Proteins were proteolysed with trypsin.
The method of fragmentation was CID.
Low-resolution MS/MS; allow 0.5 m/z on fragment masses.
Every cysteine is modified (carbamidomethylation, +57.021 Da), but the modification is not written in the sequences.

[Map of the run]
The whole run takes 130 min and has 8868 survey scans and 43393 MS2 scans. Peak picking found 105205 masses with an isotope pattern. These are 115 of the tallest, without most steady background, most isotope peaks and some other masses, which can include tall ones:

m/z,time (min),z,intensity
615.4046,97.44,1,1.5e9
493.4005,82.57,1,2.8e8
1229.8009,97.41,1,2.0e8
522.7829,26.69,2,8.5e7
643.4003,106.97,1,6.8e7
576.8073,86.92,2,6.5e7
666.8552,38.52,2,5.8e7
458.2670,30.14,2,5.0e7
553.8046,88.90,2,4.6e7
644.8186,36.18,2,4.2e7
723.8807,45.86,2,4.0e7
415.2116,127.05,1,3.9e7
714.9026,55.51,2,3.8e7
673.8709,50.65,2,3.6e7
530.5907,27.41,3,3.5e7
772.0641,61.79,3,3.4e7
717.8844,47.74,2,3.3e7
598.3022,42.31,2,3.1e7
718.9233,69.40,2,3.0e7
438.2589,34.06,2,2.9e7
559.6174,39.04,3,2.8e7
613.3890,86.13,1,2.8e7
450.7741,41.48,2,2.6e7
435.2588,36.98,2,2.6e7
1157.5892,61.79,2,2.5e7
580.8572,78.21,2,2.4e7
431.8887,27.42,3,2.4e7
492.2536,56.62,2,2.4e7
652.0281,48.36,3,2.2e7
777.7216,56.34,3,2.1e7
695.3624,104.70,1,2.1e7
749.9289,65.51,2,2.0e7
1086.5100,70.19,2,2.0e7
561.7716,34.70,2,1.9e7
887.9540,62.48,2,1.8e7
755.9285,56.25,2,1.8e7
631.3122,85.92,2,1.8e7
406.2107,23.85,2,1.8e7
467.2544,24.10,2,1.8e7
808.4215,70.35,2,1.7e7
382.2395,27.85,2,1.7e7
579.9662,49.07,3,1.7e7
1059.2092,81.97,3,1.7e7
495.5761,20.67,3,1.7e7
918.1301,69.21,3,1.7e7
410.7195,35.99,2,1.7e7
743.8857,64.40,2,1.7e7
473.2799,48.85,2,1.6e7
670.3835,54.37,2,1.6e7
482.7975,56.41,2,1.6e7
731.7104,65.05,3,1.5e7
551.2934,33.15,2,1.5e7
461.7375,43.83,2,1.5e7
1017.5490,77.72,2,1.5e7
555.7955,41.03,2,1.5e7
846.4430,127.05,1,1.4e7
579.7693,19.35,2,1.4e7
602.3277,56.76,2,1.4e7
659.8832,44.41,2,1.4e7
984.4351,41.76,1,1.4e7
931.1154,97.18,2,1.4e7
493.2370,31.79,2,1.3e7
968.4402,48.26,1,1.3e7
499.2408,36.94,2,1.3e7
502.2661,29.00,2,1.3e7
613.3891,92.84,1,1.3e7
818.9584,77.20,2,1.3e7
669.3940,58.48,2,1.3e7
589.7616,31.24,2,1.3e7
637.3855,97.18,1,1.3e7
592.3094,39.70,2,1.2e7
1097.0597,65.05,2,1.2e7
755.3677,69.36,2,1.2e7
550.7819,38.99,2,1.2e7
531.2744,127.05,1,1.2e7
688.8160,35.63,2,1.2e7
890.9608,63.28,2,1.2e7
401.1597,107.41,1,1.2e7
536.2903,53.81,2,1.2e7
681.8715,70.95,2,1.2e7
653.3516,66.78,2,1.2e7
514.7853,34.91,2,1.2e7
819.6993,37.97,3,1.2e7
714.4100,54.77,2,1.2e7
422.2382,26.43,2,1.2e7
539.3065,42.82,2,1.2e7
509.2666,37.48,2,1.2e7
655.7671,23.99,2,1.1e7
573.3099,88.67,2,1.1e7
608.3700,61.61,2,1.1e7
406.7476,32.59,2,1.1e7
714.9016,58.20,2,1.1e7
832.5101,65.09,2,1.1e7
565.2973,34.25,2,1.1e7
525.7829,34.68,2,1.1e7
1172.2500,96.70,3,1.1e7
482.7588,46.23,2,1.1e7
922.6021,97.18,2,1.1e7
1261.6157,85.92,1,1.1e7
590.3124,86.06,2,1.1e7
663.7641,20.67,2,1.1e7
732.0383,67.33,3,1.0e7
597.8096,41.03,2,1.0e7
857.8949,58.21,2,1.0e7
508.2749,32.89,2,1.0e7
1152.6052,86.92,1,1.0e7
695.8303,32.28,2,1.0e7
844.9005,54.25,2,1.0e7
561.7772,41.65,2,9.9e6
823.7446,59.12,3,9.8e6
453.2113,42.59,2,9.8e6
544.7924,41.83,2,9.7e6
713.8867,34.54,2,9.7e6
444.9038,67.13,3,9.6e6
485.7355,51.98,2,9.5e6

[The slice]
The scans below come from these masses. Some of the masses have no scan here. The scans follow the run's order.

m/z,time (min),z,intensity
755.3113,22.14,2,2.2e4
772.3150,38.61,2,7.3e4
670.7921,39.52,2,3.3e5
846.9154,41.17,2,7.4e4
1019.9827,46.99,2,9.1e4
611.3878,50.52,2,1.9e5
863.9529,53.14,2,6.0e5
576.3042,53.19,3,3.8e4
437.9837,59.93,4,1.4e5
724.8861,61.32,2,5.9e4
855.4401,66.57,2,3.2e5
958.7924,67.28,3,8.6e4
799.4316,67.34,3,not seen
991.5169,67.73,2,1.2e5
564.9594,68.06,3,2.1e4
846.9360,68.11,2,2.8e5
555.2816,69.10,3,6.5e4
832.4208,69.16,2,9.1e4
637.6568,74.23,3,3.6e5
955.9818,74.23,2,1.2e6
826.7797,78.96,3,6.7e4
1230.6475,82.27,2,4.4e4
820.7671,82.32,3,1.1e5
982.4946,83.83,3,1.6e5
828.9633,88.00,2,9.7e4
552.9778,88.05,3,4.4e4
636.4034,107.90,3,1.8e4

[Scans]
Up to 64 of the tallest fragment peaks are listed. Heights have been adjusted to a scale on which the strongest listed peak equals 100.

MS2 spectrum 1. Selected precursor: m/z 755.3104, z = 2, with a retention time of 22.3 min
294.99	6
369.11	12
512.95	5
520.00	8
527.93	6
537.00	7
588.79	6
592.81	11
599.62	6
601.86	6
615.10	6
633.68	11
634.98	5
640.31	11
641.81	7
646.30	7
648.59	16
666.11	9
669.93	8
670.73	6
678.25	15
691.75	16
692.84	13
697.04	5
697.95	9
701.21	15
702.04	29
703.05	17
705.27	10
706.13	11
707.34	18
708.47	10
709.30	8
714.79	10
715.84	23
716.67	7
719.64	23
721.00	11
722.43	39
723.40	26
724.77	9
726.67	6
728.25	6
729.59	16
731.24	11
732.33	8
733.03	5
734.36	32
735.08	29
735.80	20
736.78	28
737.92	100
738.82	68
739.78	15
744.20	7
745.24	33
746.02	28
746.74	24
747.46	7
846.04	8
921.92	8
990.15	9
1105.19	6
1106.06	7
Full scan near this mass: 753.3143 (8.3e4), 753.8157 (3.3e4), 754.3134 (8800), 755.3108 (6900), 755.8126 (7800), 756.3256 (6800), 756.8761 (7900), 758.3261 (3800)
Fragment matches:
m/z 731.24: y6
m/z 520.00: b4
m/z 646.30: b6-H2O
Leading candidate: M[Oxidation]EQDGSDENLEAR
Chance of being right: 90%
Not ruled out: none

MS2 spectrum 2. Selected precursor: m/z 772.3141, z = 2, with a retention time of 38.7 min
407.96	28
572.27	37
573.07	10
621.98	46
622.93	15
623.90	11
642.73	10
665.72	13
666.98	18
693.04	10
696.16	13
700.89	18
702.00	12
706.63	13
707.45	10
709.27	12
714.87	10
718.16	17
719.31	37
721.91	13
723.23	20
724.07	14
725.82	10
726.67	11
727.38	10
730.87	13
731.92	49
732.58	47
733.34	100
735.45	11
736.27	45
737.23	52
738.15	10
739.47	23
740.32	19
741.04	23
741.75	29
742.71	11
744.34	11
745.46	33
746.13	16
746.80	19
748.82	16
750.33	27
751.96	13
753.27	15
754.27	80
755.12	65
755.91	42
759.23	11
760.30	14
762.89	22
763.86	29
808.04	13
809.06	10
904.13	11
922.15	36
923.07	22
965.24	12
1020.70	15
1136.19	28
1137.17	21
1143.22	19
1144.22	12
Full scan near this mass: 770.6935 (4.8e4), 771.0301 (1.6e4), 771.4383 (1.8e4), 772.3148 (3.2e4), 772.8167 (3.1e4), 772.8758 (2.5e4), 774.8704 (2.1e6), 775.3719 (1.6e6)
Fragment matches: none
Leading candidate: no confident match

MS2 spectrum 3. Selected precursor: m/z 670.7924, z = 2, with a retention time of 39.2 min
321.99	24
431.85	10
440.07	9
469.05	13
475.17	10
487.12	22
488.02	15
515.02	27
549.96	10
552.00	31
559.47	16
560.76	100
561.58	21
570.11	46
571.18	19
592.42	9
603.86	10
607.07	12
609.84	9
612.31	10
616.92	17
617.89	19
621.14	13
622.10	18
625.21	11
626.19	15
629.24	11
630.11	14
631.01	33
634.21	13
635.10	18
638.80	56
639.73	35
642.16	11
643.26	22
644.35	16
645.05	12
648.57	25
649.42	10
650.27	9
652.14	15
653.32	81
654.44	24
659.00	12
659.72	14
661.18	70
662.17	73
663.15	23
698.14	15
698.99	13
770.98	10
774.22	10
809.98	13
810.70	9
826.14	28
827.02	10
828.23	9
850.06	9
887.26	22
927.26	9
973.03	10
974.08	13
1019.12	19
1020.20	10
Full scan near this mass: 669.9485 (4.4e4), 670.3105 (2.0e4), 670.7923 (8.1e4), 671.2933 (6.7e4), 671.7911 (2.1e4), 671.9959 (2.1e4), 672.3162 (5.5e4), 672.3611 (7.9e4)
Fragment matches:
m/z 321.99: y2 +FR
m/z 469.05: y3 +M[Oxidation]
m/z 570.11: y4 +T
m/z 698.14: y5 +Q
m/z 826.14: y6 +Q
m/z 560.76: y8++ +FM[Oxidation]
m/z 515.02: b4
m/z 643.26: b5 +Q
m/z 1019.12: b8 +QTM[Oxidation]
m/z 487.12: a4 or y7++
m/z 571.18: y4 M+1
m/z 827.02: y6 M+1
m/z 1020.20: b8 M+1
Leading candidate: GYFM[Oxidation]QQTM[Oxidation]FR
Chance of being right: 99%
Not ruled out: none

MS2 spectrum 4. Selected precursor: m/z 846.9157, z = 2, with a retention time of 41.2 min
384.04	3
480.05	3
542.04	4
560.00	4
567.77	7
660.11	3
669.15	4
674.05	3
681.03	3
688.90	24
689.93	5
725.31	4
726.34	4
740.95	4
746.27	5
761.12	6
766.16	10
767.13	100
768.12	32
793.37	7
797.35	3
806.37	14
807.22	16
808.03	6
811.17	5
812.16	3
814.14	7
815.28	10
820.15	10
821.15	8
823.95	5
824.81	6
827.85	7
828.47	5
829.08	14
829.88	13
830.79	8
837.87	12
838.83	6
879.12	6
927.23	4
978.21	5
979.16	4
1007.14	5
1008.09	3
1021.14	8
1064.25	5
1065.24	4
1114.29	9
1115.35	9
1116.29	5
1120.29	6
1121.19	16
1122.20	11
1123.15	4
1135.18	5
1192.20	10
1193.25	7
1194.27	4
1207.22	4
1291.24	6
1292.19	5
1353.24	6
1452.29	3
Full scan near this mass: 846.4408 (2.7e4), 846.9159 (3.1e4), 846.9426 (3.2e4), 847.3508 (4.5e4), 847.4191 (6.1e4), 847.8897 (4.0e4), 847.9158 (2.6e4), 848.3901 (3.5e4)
Fragment matches:
m/z 766.16: y6
m/z 879.12: y7 +I
m/z 1007.14: y9 +GA
m/z 1064.25: y10 +G
m/z 1121.19: y11 +G
m/z 1192.20: y12 +A
m/z 746.27: y15++ +TVV
m/z 814.14: b10
m/z 927.23: b11 +I
m/z 384.04: b4-H2O
m/z 669.15: b8-NH3
m/z 837.87: parent-H2O++
m/z 1008.09: y9 M+1
m/z 1065.24: y10 M+1
m/z 1122.20: y11 M+1
m/z 1193.25: y12 M+1
Leading candidate: NSTVVAGGGAIDM[Oxidation]EISR
Chance of being right: 99%
Not ruled out: none

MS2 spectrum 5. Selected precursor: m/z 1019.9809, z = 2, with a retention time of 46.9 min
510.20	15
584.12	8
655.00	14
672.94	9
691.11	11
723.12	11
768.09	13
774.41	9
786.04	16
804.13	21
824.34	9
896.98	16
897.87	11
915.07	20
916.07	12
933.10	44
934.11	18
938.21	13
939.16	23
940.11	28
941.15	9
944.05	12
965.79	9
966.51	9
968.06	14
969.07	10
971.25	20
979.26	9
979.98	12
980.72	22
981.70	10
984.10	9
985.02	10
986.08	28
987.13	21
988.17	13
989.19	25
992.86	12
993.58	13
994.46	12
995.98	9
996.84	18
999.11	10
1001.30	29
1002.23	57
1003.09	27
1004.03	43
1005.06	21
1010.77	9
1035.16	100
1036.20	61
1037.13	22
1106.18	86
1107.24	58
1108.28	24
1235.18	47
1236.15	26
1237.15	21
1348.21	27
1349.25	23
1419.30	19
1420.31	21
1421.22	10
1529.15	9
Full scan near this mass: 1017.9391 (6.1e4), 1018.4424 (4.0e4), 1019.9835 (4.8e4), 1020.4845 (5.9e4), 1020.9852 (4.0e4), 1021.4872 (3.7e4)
Fragment matches:
m/z 723.12: y7
m/z 938.21: y9 +NT
m/z 1035.16: y10 +P
m/z 1106.18: y11 +A
m/z 1235.18: y12 +E
m/z 1348.21: y13 +L
m/z 1419.30: y14 +A
m/z 691.11: b8
m/z 804.13: b9 +L
m/z 933.10: b10 +E
m/z 1004.03: b11 +A
m/z 672.94: b8-H2O
m/z 786.04: b9-H2O
m/z 915.07: b10-H2O
m/z 986.08: b11-H2O
m/z 1010.77: parent-H2O++
m/z 916.07: b10-H2O M+1
m/z 934.11: b10 M+1
m/z 987.13: b11-H2O M+1
m/z 1005.06: b11 M+1
m/z 1036.20: y10 M+1
m/z 1107.24: y11 M+1
m/z 1236.15: y12 M+1
m/z 1349.25: y13 M+1
Leading candidate: SDSTTGAALEAPNTGGVSEFK
Chance of being right: 99%
Not ruled out: none

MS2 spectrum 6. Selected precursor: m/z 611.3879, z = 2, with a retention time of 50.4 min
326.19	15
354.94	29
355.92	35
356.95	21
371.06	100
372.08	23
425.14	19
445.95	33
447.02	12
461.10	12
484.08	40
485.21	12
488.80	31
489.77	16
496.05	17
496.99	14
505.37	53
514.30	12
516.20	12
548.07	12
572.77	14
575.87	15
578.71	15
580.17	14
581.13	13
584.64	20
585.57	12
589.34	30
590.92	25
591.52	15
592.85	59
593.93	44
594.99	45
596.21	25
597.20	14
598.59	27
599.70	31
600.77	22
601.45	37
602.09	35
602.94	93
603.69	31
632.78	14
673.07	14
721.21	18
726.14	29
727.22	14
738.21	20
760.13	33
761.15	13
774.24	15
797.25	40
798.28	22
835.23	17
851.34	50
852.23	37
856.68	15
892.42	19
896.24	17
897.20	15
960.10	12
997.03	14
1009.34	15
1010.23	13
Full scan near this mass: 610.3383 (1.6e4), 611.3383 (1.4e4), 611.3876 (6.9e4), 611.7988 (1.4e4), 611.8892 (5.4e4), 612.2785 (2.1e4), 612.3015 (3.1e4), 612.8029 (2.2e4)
Fragment matches:
m/z 371.06: y3 +PVR
m/z 484.08: y4 +L
m/z 726.14: y6 +NQ
m/z 797.25: y7 +A
m/z 896.24: y8 +V
m/z 1009.34: y9 +I
m/z 505.37: y9++
m/z 326.19: b3 +VII
m/z 425.14: b4 +V
m/z 738.21: b7 +ANQ
m/z 851.34: b8 +L
m/z 721.21: b7-NH3
m/z 602.09: parent-H2O++
m/z 372.08: y3 M+1
m/z 485.21: y4 M+1
m/z 727.22: y6 M+1
m/z 798.28: y7 M+1
Leading candidate: VIIVANQLPVR
Chance of being right: 99%
Not ruled out: none

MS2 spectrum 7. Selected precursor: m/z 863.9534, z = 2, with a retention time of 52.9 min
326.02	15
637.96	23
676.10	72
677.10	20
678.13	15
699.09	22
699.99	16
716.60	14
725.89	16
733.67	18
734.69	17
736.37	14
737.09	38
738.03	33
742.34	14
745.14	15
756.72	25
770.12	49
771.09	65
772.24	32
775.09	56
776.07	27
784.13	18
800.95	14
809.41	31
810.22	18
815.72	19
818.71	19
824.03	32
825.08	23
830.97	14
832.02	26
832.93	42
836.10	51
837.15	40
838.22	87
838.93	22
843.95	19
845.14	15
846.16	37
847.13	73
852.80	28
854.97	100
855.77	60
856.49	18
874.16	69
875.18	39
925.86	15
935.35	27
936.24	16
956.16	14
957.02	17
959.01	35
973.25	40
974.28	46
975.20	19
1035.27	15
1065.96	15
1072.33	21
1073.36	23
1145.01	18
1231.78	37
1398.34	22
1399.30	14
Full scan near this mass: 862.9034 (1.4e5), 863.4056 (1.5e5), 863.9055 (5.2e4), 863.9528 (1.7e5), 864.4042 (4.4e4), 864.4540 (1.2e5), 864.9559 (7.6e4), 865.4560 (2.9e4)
Fragment matches:
m/z 676.10: y7
m/z 775.09: y8 +V
m/z 874.16: y9 +V
m/z 973.25: y10 +V
m/z 1072.33: y11 +V
m/z 699.09: y14++ +PLD
m/z 637.96: b6-NH3
m/z 737.09: b7-NH3
m/z 935.35: b9-NH3
m/z 854.97: parent-H2O++
m/z 677.10: y7 M+1
m/z 776.07: y8 M+1
m/z 875.18: y9 M+1
m/z 936.24: b9-NH3 M+1
Leading candidate: QNSPLDVVVVNDSGGVK
Chance of being right: 90%
Not ruled out: none

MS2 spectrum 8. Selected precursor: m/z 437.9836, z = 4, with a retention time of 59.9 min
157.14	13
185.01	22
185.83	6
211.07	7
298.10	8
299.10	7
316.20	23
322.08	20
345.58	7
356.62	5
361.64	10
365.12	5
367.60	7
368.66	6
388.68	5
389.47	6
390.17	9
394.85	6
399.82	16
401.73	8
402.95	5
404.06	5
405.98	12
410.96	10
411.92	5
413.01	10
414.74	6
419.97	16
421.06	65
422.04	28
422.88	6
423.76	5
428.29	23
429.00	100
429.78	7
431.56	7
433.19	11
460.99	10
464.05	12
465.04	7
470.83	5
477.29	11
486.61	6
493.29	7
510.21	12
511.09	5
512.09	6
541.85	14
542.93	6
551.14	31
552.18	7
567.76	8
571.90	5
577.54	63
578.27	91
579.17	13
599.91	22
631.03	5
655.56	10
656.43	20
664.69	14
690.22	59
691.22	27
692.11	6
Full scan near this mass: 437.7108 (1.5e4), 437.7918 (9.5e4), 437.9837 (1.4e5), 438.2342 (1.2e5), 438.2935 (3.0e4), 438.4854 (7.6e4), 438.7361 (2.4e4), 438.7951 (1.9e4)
Fragment matches:
m/z 322.08: y2 +FR
m/z 421.06: y3 +V
m/z 316.20: y5++ +PL
m/z 510.21: y8++ +IKF
m/z 664.69: b11++
m/z 157.14: y1-H2O
m/z 413.01: b3 or b7-H2O++
Leading candidate: QFHSDDIKFPLVFR
Chance of being right: 99%
Not ruled out: none

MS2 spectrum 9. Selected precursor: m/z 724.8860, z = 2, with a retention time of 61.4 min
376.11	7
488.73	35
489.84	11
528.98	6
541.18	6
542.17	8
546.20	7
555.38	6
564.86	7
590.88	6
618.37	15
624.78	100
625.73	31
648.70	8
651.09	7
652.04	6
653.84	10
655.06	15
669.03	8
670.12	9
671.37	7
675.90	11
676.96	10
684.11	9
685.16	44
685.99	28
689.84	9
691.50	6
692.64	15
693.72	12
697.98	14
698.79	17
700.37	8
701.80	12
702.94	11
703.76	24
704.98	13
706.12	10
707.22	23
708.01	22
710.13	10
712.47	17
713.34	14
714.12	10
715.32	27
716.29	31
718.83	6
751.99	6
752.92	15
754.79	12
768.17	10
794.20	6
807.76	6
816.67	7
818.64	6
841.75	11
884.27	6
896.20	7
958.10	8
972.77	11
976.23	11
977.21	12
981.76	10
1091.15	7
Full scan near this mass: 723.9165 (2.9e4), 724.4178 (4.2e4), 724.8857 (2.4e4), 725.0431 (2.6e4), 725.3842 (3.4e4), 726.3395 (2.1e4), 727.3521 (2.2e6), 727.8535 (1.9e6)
Fragment matches: none
Leading candidate: unassigned

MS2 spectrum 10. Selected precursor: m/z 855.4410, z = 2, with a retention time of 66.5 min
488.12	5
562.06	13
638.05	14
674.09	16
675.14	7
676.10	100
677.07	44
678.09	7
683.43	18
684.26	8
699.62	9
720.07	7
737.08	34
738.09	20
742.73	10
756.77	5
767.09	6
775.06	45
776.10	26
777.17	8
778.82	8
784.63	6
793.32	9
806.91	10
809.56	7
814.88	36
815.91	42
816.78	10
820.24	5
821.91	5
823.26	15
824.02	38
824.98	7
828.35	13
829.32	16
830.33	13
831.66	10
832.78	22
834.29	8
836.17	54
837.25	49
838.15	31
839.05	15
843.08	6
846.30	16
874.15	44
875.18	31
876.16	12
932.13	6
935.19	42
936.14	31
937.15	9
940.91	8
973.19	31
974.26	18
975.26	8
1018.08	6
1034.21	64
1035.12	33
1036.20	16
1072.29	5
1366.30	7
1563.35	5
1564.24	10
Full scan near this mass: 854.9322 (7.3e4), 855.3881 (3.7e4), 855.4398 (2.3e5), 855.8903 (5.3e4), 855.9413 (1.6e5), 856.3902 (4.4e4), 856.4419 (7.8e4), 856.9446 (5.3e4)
Against scan 7, the neutral mass is about 17.02 Da lighter. The peaks in common include that scan's y7, y8, y9, y10 and y11.
Fragment matches:
m/z 562.06: y6
m/z 676.10: y7 +N
m/z 775.06: y8 +V
m/z 874.15: y9 +V
m/z 973.19: y10 +V
m/z 1072.29: y11 +V
m/z 699.62: y14++ +PLD
m/z 742.73: y15++ +S
m/z 638.05: b6
m/z 737.08: b7 +V
m/z 836.17: b8 +V
m/z 935.19: b9 +V
m/z 1034.21: b10 +V
m/z 1563.35: b16
m/z 720.07: b7-NH3
m/z 846.30: parent-H2O++
m/z 677.07: y7 M+1
m/z 738.09: b7 M+1
m/z 776.10: y8 M+1
m/z 875.18: y9 M+1
m/z 936.14: b9 M+1
m/z 974.26: y10 M+1
m/z 1035.12: b10 M+1
Leading candidate: [Gln->pyro-Glu]-QNSPLDVVVVNDSGGVK
Chance of being right: 99%
Not ruled out: none

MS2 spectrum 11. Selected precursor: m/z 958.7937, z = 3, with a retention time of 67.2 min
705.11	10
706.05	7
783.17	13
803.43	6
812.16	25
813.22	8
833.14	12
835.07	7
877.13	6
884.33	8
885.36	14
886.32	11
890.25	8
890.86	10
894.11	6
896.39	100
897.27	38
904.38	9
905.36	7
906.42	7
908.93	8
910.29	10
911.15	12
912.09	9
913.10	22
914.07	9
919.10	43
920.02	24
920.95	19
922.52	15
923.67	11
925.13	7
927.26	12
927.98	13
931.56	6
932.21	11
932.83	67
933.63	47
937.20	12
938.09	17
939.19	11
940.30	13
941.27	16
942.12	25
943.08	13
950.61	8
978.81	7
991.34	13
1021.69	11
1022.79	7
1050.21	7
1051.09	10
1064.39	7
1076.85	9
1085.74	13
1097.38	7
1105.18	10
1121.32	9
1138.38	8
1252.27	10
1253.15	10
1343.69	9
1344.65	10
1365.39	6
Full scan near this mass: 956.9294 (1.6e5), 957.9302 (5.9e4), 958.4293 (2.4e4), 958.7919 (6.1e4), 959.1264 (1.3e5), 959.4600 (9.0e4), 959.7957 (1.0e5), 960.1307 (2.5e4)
Fragment matches:
m/z 913.10: y17++
m/z 991.34: y18++ +R
m/z 1064.39: y19++ +F
m/z 1121.32: y20++ +I
m/z 1343.69: y24++
m/z 896.39: y24+++
m/z 812.16: b14++
m/z 885.36: b15++ +F
m/z 1021.69: b18++ +GQS
m/z 1050.21: b19++ +G
m/z 1085.74: b20++ +A
Leading candidate: TSPYGQIFRPDNFVFGQSGAGNNW[Oxidation]AK
Chance of being right: 35%
Not ruled out: none

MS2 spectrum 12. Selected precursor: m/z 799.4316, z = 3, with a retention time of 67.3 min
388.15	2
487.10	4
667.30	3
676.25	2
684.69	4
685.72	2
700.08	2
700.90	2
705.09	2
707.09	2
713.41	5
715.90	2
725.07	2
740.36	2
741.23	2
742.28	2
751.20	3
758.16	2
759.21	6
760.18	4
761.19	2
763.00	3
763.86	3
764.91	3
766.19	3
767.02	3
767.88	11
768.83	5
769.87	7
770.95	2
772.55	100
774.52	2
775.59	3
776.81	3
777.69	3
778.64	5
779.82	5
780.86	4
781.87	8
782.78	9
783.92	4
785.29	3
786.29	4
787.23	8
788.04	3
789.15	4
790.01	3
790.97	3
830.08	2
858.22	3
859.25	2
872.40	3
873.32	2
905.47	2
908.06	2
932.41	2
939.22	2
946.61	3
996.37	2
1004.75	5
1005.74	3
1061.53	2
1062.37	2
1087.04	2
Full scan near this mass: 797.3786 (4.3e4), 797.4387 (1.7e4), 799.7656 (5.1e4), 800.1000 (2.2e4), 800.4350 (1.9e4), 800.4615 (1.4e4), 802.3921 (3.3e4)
Fragment matches:
m/z 388.15: y3 +IQK
Leading candidate: QLNDLNQTIEQAGLANSVVIQK
Chance of being right: 60%
Not ruled out: none

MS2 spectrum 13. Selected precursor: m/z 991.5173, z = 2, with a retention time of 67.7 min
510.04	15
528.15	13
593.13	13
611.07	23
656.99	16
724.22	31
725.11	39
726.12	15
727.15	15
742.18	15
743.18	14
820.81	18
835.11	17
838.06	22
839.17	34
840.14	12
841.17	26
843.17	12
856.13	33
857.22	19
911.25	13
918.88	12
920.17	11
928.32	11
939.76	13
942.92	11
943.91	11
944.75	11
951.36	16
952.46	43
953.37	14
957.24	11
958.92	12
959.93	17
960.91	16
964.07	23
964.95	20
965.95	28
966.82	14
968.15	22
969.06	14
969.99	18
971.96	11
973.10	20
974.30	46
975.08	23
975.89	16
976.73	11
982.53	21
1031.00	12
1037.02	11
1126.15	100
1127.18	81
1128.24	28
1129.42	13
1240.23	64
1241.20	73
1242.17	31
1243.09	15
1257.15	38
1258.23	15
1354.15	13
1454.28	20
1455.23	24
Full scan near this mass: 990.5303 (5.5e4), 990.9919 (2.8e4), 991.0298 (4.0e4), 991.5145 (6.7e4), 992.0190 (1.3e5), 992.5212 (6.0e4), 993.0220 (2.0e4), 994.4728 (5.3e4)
Fragment matches:
m/z 656.99: y5
m/z 841.17: y7 +AI
m/z 928.32: y8 +S
m/z 1126.15: y10 +PT
m/z 1240.23: y11 +N
m/z 528.15: b5
m/z 742.18: b7 +TL
m/z 856.13: b8 +N
m/z 611.07: b6-H2O
m/z 724.22: b7-H2O
m/z 838.06: b8-H2O
m/z 839.17: b8-NH3
m/z 510.04: y4 or b5-H2O
m/z 1454.28: y13 or b14-H2O
m/z 982.53: parent-H2O++
m/z 840.14: b8-NH3 M+1
m/z 857.22: b8 M+1
m/z 1127.18: y10 M+1
Leading candidate: LTEAITLNPTSAIM[Oxidation]YATR
Chance of being right: 99%
Not ruled out: none

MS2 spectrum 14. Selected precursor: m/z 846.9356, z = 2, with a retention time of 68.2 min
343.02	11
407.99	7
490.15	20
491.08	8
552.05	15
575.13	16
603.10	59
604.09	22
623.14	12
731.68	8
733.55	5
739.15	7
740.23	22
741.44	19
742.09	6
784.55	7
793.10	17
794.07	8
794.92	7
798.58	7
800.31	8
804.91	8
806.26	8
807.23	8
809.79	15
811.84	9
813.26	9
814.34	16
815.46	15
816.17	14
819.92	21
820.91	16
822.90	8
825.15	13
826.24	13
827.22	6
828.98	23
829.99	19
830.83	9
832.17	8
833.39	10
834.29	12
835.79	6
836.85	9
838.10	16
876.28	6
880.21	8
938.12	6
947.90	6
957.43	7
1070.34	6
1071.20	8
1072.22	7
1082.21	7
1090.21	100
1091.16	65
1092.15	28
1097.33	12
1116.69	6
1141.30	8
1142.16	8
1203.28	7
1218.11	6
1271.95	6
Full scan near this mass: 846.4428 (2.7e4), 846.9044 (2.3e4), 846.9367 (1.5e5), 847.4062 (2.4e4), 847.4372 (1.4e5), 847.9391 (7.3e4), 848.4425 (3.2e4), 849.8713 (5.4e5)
Fragment matches:
m/z 407.99: y3 +NM[Oxidation]K
m/z 552.05: y5 +GS
m/z 623.14: y6 +A
m/z 793.10: y8 +GL
m/z 880.21: y9 +S
m/z 1090.21: y11 +PI
m/z 1203.28: y12 +L
m/z 343.02: b3 +DVQ
m/z 490.15: b4 +F
m/z 603.10: b5 +L
m/z 813.26: b7 +PI
m/z 957.43: b9 +SG
m/z 1070.34: b10 +L
m/z 1141.30: b11 +A
m/z 575.13: a5
m/z 838.10: parent-H2O++
m/z 491.08: b4 M+1
m/z 604.09: b5 M+1
m/z 794.07: y8 M+1
m/z 1091.16: y11 M+1
Leading candidate: DVQFLPISGLAGSNM[Oxidation]K
Chance of being right: 99%
Not ruled out: none

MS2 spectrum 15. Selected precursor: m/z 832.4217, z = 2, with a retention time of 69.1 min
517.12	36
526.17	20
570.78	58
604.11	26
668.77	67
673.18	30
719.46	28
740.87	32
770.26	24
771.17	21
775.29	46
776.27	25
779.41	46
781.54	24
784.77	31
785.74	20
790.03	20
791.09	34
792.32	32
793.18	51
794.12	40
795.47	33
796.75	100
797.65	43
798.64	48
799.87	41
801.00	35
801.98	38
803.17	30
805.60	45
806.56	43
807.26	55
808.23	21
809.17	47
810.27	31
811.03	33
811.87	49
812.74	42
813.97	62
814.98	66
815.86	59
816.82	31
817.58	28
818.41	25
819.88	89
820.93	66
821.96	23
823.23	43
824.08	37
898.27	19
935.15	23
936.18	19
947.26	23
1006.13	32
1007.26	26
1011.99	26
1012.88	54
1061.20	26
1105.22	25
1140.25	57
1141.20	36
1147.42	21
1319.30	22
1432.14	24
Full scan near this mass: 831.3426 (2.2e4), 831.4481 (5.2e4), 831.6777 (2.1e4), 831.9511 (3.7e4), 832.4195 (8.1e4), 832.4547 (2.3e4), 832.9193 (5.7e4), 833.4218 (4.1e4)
Fragment matches:
m/z 673.18: y7
m/z 823.23: parent-H2O++
Leading candidate: NTETLVADFGEAAIGR
Chance of being right: 90%
Not ruled out: none

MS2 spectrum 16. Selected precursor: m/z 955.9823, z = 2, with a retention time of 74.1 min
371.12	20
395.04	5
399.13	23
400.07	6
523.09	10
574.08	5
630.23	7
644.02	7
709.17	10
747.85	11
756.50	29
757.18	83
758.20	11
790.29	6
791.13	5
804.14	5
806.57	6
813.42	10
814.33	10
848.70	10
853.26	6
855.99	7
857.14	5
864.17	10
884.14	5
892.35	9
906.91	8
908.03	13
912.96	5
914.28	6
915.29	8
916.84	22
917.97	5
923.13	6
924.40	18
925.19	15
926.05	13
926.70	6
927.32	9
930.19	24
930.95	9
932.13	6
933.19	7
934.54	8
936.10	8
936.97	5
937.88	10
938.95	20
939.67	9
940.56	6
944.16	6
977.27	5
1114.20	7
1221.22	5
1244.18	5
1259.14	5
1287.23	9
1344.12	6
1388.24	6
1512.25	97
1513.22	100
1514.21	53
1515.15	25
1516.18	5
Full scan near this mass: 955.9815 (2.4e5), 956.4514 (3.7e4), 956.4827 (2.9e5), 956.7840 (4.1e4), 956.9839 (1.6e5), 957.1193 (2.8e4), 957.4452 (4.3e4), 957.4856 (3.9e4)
Fragment matches:
m/z 395.04: y3 +TFK
m/z 523.09: y5 +GA
m/z 709.17: y6 +W
m/z 757.18: y13++
m/z 813.42: y14++ +I
m/z 848.70: y15++ +A
m/z 399.13: b4
m/z 747.85: y13-H2O++
m/z 371.12: a4
m/z 400.07: b4 M+1
Leading candidate: ITAIPATEEEFWGATFK
Chance of being right: 99%
Not ruled out: none

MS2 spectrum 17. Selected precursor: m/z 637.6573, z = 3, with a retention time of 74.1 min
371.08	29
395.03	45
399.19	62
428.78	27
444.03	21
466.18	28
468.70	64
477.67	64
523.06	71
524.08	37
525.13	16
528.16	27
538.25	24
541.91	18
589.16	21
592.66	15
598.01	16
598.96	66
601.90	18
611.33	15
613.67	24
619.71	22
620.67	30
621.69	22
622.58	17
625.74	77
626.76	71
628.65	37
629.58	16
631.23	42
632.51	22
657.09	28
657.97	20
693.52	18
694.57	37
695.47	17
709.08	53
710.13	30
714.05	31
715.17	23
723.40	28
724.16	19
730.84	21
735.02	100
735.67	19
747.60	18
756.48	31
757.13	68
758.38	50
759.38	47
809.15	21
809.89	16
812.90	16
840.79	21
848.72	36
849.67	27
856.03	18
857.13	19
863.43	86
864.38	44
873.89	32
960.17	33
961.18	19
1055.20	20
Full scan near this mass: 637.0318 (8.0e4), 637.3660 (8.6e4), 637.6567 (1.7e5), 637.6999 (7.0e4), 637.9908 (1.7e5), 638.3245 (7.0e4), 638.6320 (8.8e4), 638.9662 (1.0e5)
The same neutral mass as scan 16, at another charge and at about the same time. The peaks in common include that scan's y3, y5, y6, y13++ and y15++.
Fragment matches:
m/z 395.03: y3 +TFK
m/z 466.18: y4 +A
m/z 523.06: y5 +G
m/z 709.08: y6 +W
m/z 428.78: y7++ +F
m/z 757.13: y13++
m/z 848.72: y15++ +AI
m/z 1055.20: b10
m/z 528.16: b10++
m/z 601.90: b11++ +F
m/z 694.57: b12++ +W
m/z 723.40: b13++ +G
m/z 809.15: b15++ +AT
m/z 873.89: b16-H2O++
m/z 399.19: b8++ or b4
m/z 710.13: y6 M+1
Leading candidate: ITAIPATEEEFWGATFK
Chance of being right: 99%
Not ruled out: none

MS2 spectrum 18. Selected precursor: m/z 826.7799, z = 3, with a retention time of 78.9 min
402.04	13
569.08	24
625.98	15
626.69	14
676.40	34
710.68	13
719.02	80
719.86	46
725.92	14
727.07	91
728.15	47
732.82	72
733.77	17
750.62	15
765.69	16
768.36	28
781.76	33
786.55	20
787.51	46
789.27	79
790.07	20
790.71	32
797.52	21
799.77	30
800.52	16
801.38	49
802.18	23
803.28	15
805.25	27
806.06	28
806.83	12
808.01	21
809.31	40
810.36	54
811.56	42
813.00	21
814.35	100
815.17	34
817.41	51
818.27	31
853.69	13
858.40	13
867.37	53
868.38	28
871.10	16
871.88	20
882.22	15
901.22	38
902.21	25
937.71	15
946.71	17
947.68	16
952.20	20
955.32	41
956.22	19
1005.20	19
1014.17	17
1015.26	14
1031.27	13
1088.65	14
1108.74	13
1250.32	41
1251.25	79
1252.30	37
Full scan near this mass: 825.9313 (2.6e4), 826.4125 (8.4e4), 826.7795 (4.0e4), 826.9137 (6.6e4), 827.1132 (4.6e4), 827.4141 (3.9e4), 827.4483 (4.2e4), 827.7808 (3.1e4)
Fragment matches:
m/z 727.07: y6
m/z 814.35: y7 +S
m/z 901.22: y8 +S
m/z 1014.17: y9 +L
m/z 955.32: y18++
m/z 1005.20: y19++ +V
m/z 569.08: b5
m/z 625.98: b6 +G
m/z 626.69: b12++
m/z 676.40: b13++ +V
m/z 732.82: b14++ +I
m/z 789.27: b15++ +L
m/z 1031.27: b20++
m/z 867.37: b17-H2O++
m/z 728.15: y6 M+1
m/z 815.17: y7 M+1
m/z 902.21: y8 M+1
Leading candidate: NILEVGPENASQVILSSPVLNER
Chance of being right: 90%
Not ruled out: none

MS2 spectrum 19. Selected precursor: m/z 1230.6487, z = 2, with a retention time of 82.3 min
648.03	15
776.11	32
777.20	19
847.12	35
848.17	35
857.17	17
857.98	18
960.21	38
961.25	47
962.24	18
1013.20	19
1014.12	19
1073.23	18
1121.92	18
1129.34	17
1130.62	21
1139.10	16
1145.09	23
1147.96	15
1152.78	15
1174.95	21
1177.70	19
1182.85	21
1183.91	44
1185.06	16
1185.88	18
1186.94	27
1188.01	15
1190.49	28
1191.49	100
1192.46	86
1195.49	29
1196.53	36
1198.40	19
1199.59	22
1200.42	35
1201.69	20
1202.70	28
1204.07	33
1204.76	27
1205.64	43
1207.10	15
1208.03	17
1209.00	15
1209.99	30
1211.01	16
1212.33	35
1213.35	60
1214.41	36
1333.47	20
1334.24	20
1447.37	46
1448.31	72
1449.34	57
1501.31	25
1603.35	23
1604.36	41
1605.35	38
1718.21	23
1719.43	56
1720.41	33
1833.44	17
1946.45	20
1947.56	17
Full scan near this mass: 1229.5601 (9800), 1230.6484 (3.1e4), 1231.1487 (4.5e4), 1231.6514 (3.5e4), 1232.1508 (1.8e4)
Fragment matches:
m/z 776.11: y8
m/z 847.12: y9 +A
m/z 960.21: y10 +L
m/z 1073.23: y11 +I
m/z 1447.37: y15
m/z 1130.62: y23++
m/z 857.17: b8
m/z 1013.20: b10 +GV
m/z 777.20: y8 M+1
Leading candidate: ISTNVNLDGVDTSAILAEATSAVAK
Chance of being right: 70%
Not ruled out: none

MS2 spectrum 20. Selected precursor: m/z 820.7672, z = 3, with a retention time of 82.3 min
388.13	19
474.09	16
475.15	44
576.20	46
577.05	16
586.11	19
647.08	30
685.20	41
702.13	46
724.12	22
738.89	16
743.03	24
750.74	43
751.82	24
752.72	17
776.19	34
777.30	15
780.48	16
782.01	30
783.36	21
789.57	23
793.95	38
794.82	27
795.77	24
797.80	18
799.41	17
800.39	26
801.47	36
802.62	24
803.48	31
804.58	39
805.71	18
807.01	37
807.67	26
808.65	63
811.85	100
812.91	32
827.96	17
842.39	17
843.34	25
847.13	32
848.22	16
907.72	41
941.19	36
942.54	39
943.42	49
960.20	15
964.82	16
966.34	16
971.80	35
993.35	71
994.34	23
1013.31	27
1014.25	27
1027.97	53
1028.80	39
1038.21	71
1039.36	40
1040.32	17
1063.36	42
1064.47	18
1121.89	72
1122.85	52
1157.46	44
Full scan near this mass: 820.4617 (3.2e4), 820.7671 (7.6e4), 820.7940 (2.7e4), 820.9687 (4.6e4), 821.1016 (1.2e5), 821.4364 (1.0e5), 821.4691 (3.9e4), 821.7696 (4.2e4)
Fragment matches:
m/z 388.13: y4
m/z 475.15: y5 +S
m/z 576.20: y6 +T
m/z 776.19: y8 +EA
m/z 750.74: b15++
m/z 807.67: b16++ +L
m/z 843.34: b17++ +A
m/z 907.72: b18++ +E
m/z 993.35: b20++ +AT
m/z 1157.46: b24++
m/z 577.05: y6 M+1
m/z 777.30: y8 M+1
Leading candidate: ISTNVNLDGVDTSAILAEATSAVAK
Chance of being right: 90%
Not ruled out: none

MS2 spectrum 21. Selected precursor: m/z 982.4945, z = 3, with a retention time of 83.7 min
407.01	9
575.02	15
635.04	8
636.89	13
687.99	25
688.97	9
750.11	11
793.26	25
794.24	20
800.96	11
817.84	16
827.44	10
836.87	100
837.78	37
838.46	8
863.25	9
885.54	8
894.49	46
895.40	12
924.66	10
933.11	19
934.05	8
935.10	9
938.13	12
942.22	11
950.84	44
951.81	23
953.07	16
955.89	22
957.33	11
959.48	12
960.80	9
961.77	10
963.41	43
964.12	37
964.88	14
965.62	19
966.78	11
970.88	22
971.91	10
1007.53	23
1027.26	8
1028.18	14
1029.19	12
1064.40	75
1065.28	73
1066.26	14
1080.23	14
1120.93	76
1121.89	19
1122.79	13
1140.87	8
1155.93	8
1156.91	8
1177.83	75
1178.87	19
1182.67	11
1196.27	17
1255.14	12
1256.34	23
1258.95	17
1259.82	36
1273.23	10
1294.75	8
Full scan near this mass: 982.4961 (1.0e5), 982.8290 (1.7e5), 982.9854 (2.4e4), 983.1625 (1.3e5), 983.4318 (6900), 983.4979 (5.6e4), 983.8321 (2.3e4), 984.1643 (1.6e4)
Fragment matches:
m/z 1294.75: y12
m/z 793.26: y15++ +PGH
m/z 836.87: y16++ +S
m/z 894.49: y17++ +D
m/z 950.84: y18++ +I
m/z 1064.40: y20++ +NL
m/z 1120.93: y21++ +I
m/z 1177.83: y22++ +L
m/z 885.54: y17-H2O++
m/z 1258.95: b23++ or y23++
Leading candidate: QGNEYLINLIDSPGHVDFSSEVTAALR
Chance of being right: 90%
Not ruled out: none

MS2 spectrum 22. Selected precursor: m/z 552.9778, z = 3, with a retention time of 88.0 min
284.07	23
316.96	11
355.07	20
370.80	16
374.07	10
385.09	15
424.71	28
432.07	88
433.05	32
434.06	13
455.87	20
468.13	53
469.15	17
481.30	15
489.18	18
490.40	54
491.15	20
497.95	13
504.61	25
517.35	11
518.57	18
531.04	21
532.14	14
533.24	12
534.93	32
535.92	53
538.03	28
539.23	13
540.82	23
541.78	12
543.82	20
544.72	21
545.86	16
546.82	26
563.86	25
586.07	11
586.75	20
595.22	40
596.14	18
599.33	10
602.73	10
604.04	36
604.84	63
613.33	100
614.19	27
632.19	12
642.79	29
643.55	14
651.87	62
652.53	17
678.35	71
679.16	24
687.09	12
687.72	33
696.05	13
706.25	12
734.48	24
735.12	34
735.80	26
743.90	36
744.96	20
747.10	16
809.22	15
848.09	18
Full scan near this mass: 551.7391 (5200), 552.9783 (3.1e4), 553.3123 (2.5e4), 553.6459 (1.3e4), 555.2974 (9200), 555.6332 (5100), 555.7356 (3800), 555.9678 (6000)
Fragment matches:
m/z 432.07: y4
m/z 632.19: y6 +TV
m/z 424.71: y8++ +TD
m/z 481.30: y9++ +L
m/z 538.03: y10++ +L
m/z 595.22: y11++ +D
m/z 651.87: y12++ +I
m/z 687.72: y13++ +A
m/z 743.90: y14++ +I
m/z 284.07: b3 +GLI
m/z 468.13: b5 +AI
m/z 455.87: b9++
m/z 563.86: b11++ +DT
m/z 613.33: b12++ +V
m/z 433.05: y4 M+1
m/z 469.15: b5 M+1
Leading candidate: GLIAIDLLTDTVDAAR
Chance of being right: 99%
Not ruled out: none

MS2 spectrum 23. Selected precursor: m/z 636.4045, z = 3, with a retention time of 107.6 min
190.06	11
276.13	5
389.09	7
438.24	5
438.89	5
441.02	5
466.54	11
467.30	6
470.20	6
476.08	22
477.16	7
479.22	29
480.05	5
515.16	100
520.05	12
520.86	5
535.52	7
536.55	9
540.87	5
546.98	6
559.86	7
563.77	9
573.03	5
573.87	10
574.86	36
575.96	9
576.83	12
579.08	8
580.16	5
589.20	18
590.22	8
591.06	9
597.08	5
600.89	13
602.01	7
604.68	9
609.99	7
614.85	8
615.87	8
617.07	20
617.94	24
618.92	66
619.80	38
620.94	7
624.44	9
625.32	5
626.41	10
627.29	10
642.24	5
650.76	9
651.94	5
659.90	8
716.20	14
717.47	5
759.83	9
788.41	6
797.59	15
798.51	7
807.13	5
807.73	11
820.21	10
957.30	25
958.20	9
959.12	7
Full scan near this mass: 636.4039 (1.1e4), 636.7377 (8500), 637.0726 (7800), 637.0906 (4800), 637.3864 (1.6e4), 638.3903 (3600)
Fragment matches:
m/z 276.13: y2 +TR
m/z 389.09: y3 +L
m/z 476.08: y4 +S
m/z 589.20: y5 +L
m/z 957.30: y9
m/z 479.22: y9++
m/z 579.08: y11++ +SL
m/z 797.59: y15++
m/z 559.86: b11++
m/z 659.90: b13++ +TV
m/z 716.20: b14++ +L
m/z 759.83: b15++ +S
m/z 515.16: b10-H2O++
m/z 650.76: b13-H2O++
m/z 477.16: y4 M+1
m/z 590.22: y5 M+1
m/z 958.20: y9 M+1
Leading candidate: ISIPLILSLPATVLSLTR
Chance of being right: 90%
Not ruled out: none

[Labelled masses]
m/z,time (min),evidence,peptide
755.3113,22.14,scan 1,M[Oxidation]EQDGSDENLEAR
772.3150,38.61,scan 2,unlabelled
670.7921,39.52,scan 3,GYFM[Oxidation]QQTM[Oxidation]FR
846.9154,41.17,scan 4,NSTVVAGGGAIDM[Oxidation]EISR
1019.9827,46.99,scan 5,SDSTTGAALEAPNTGGVSEFK
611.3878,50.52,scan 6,VIIVANQLPVR
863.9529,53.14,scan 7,QNSPLDVVVVNDSGGVK
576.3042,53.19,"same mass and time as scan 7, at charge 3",QNSPLDVVVVNDSGGVK
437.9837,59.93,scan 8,QFHSDDIKFPLVFR
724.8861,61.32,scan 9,unlabelled
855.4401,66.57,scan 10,[Gln->pyro-Glu]-QNSPLDVVVVNDSGGVK
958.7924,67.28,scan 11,TSPYGQIFRPDNFVFGQSGAGNNW[Oxidation]AK (only a guess)
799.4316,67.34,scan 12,QLNDLNQTIEQAGLANSVVIQK (uncertain)
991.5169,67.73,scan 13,LTEAITLNPTSAIM[Oxidation]YATR
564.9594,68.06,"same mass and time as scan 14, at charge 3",DVQFLPISGLAGSNM[Oxidation]K
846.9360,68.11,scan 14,DVQFLPISGLAGSNM[Oxidation]K
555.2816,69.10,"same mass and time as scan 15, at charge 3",NTETLVADFGEAAIGR
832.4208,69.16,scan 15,NTETLVADFGEAAIGR
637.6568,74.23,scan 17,ITAIPATEEEFWGATFK
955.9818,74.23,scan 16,ITAIPATEEEFWGATFK
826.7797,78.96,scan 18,NILEVGPENASQVILSSPVLNER
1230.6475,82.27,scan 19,ISTNVNLDGVDTSAILAEATSAVAK (uncertain)
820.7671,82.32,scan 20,ISTNVNLDGVDTSAILAEATSAVAK
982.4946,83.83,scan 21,QGNEYLINLIDSPGHVDFSSEVTAALR
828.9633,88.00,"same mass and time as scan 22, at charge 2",GLIAIDLLTDTVDAAR
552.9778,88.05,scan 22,GLIAIDLLTDTVDAAR
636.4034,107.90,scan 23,ISIPLILSLPATVLSLTR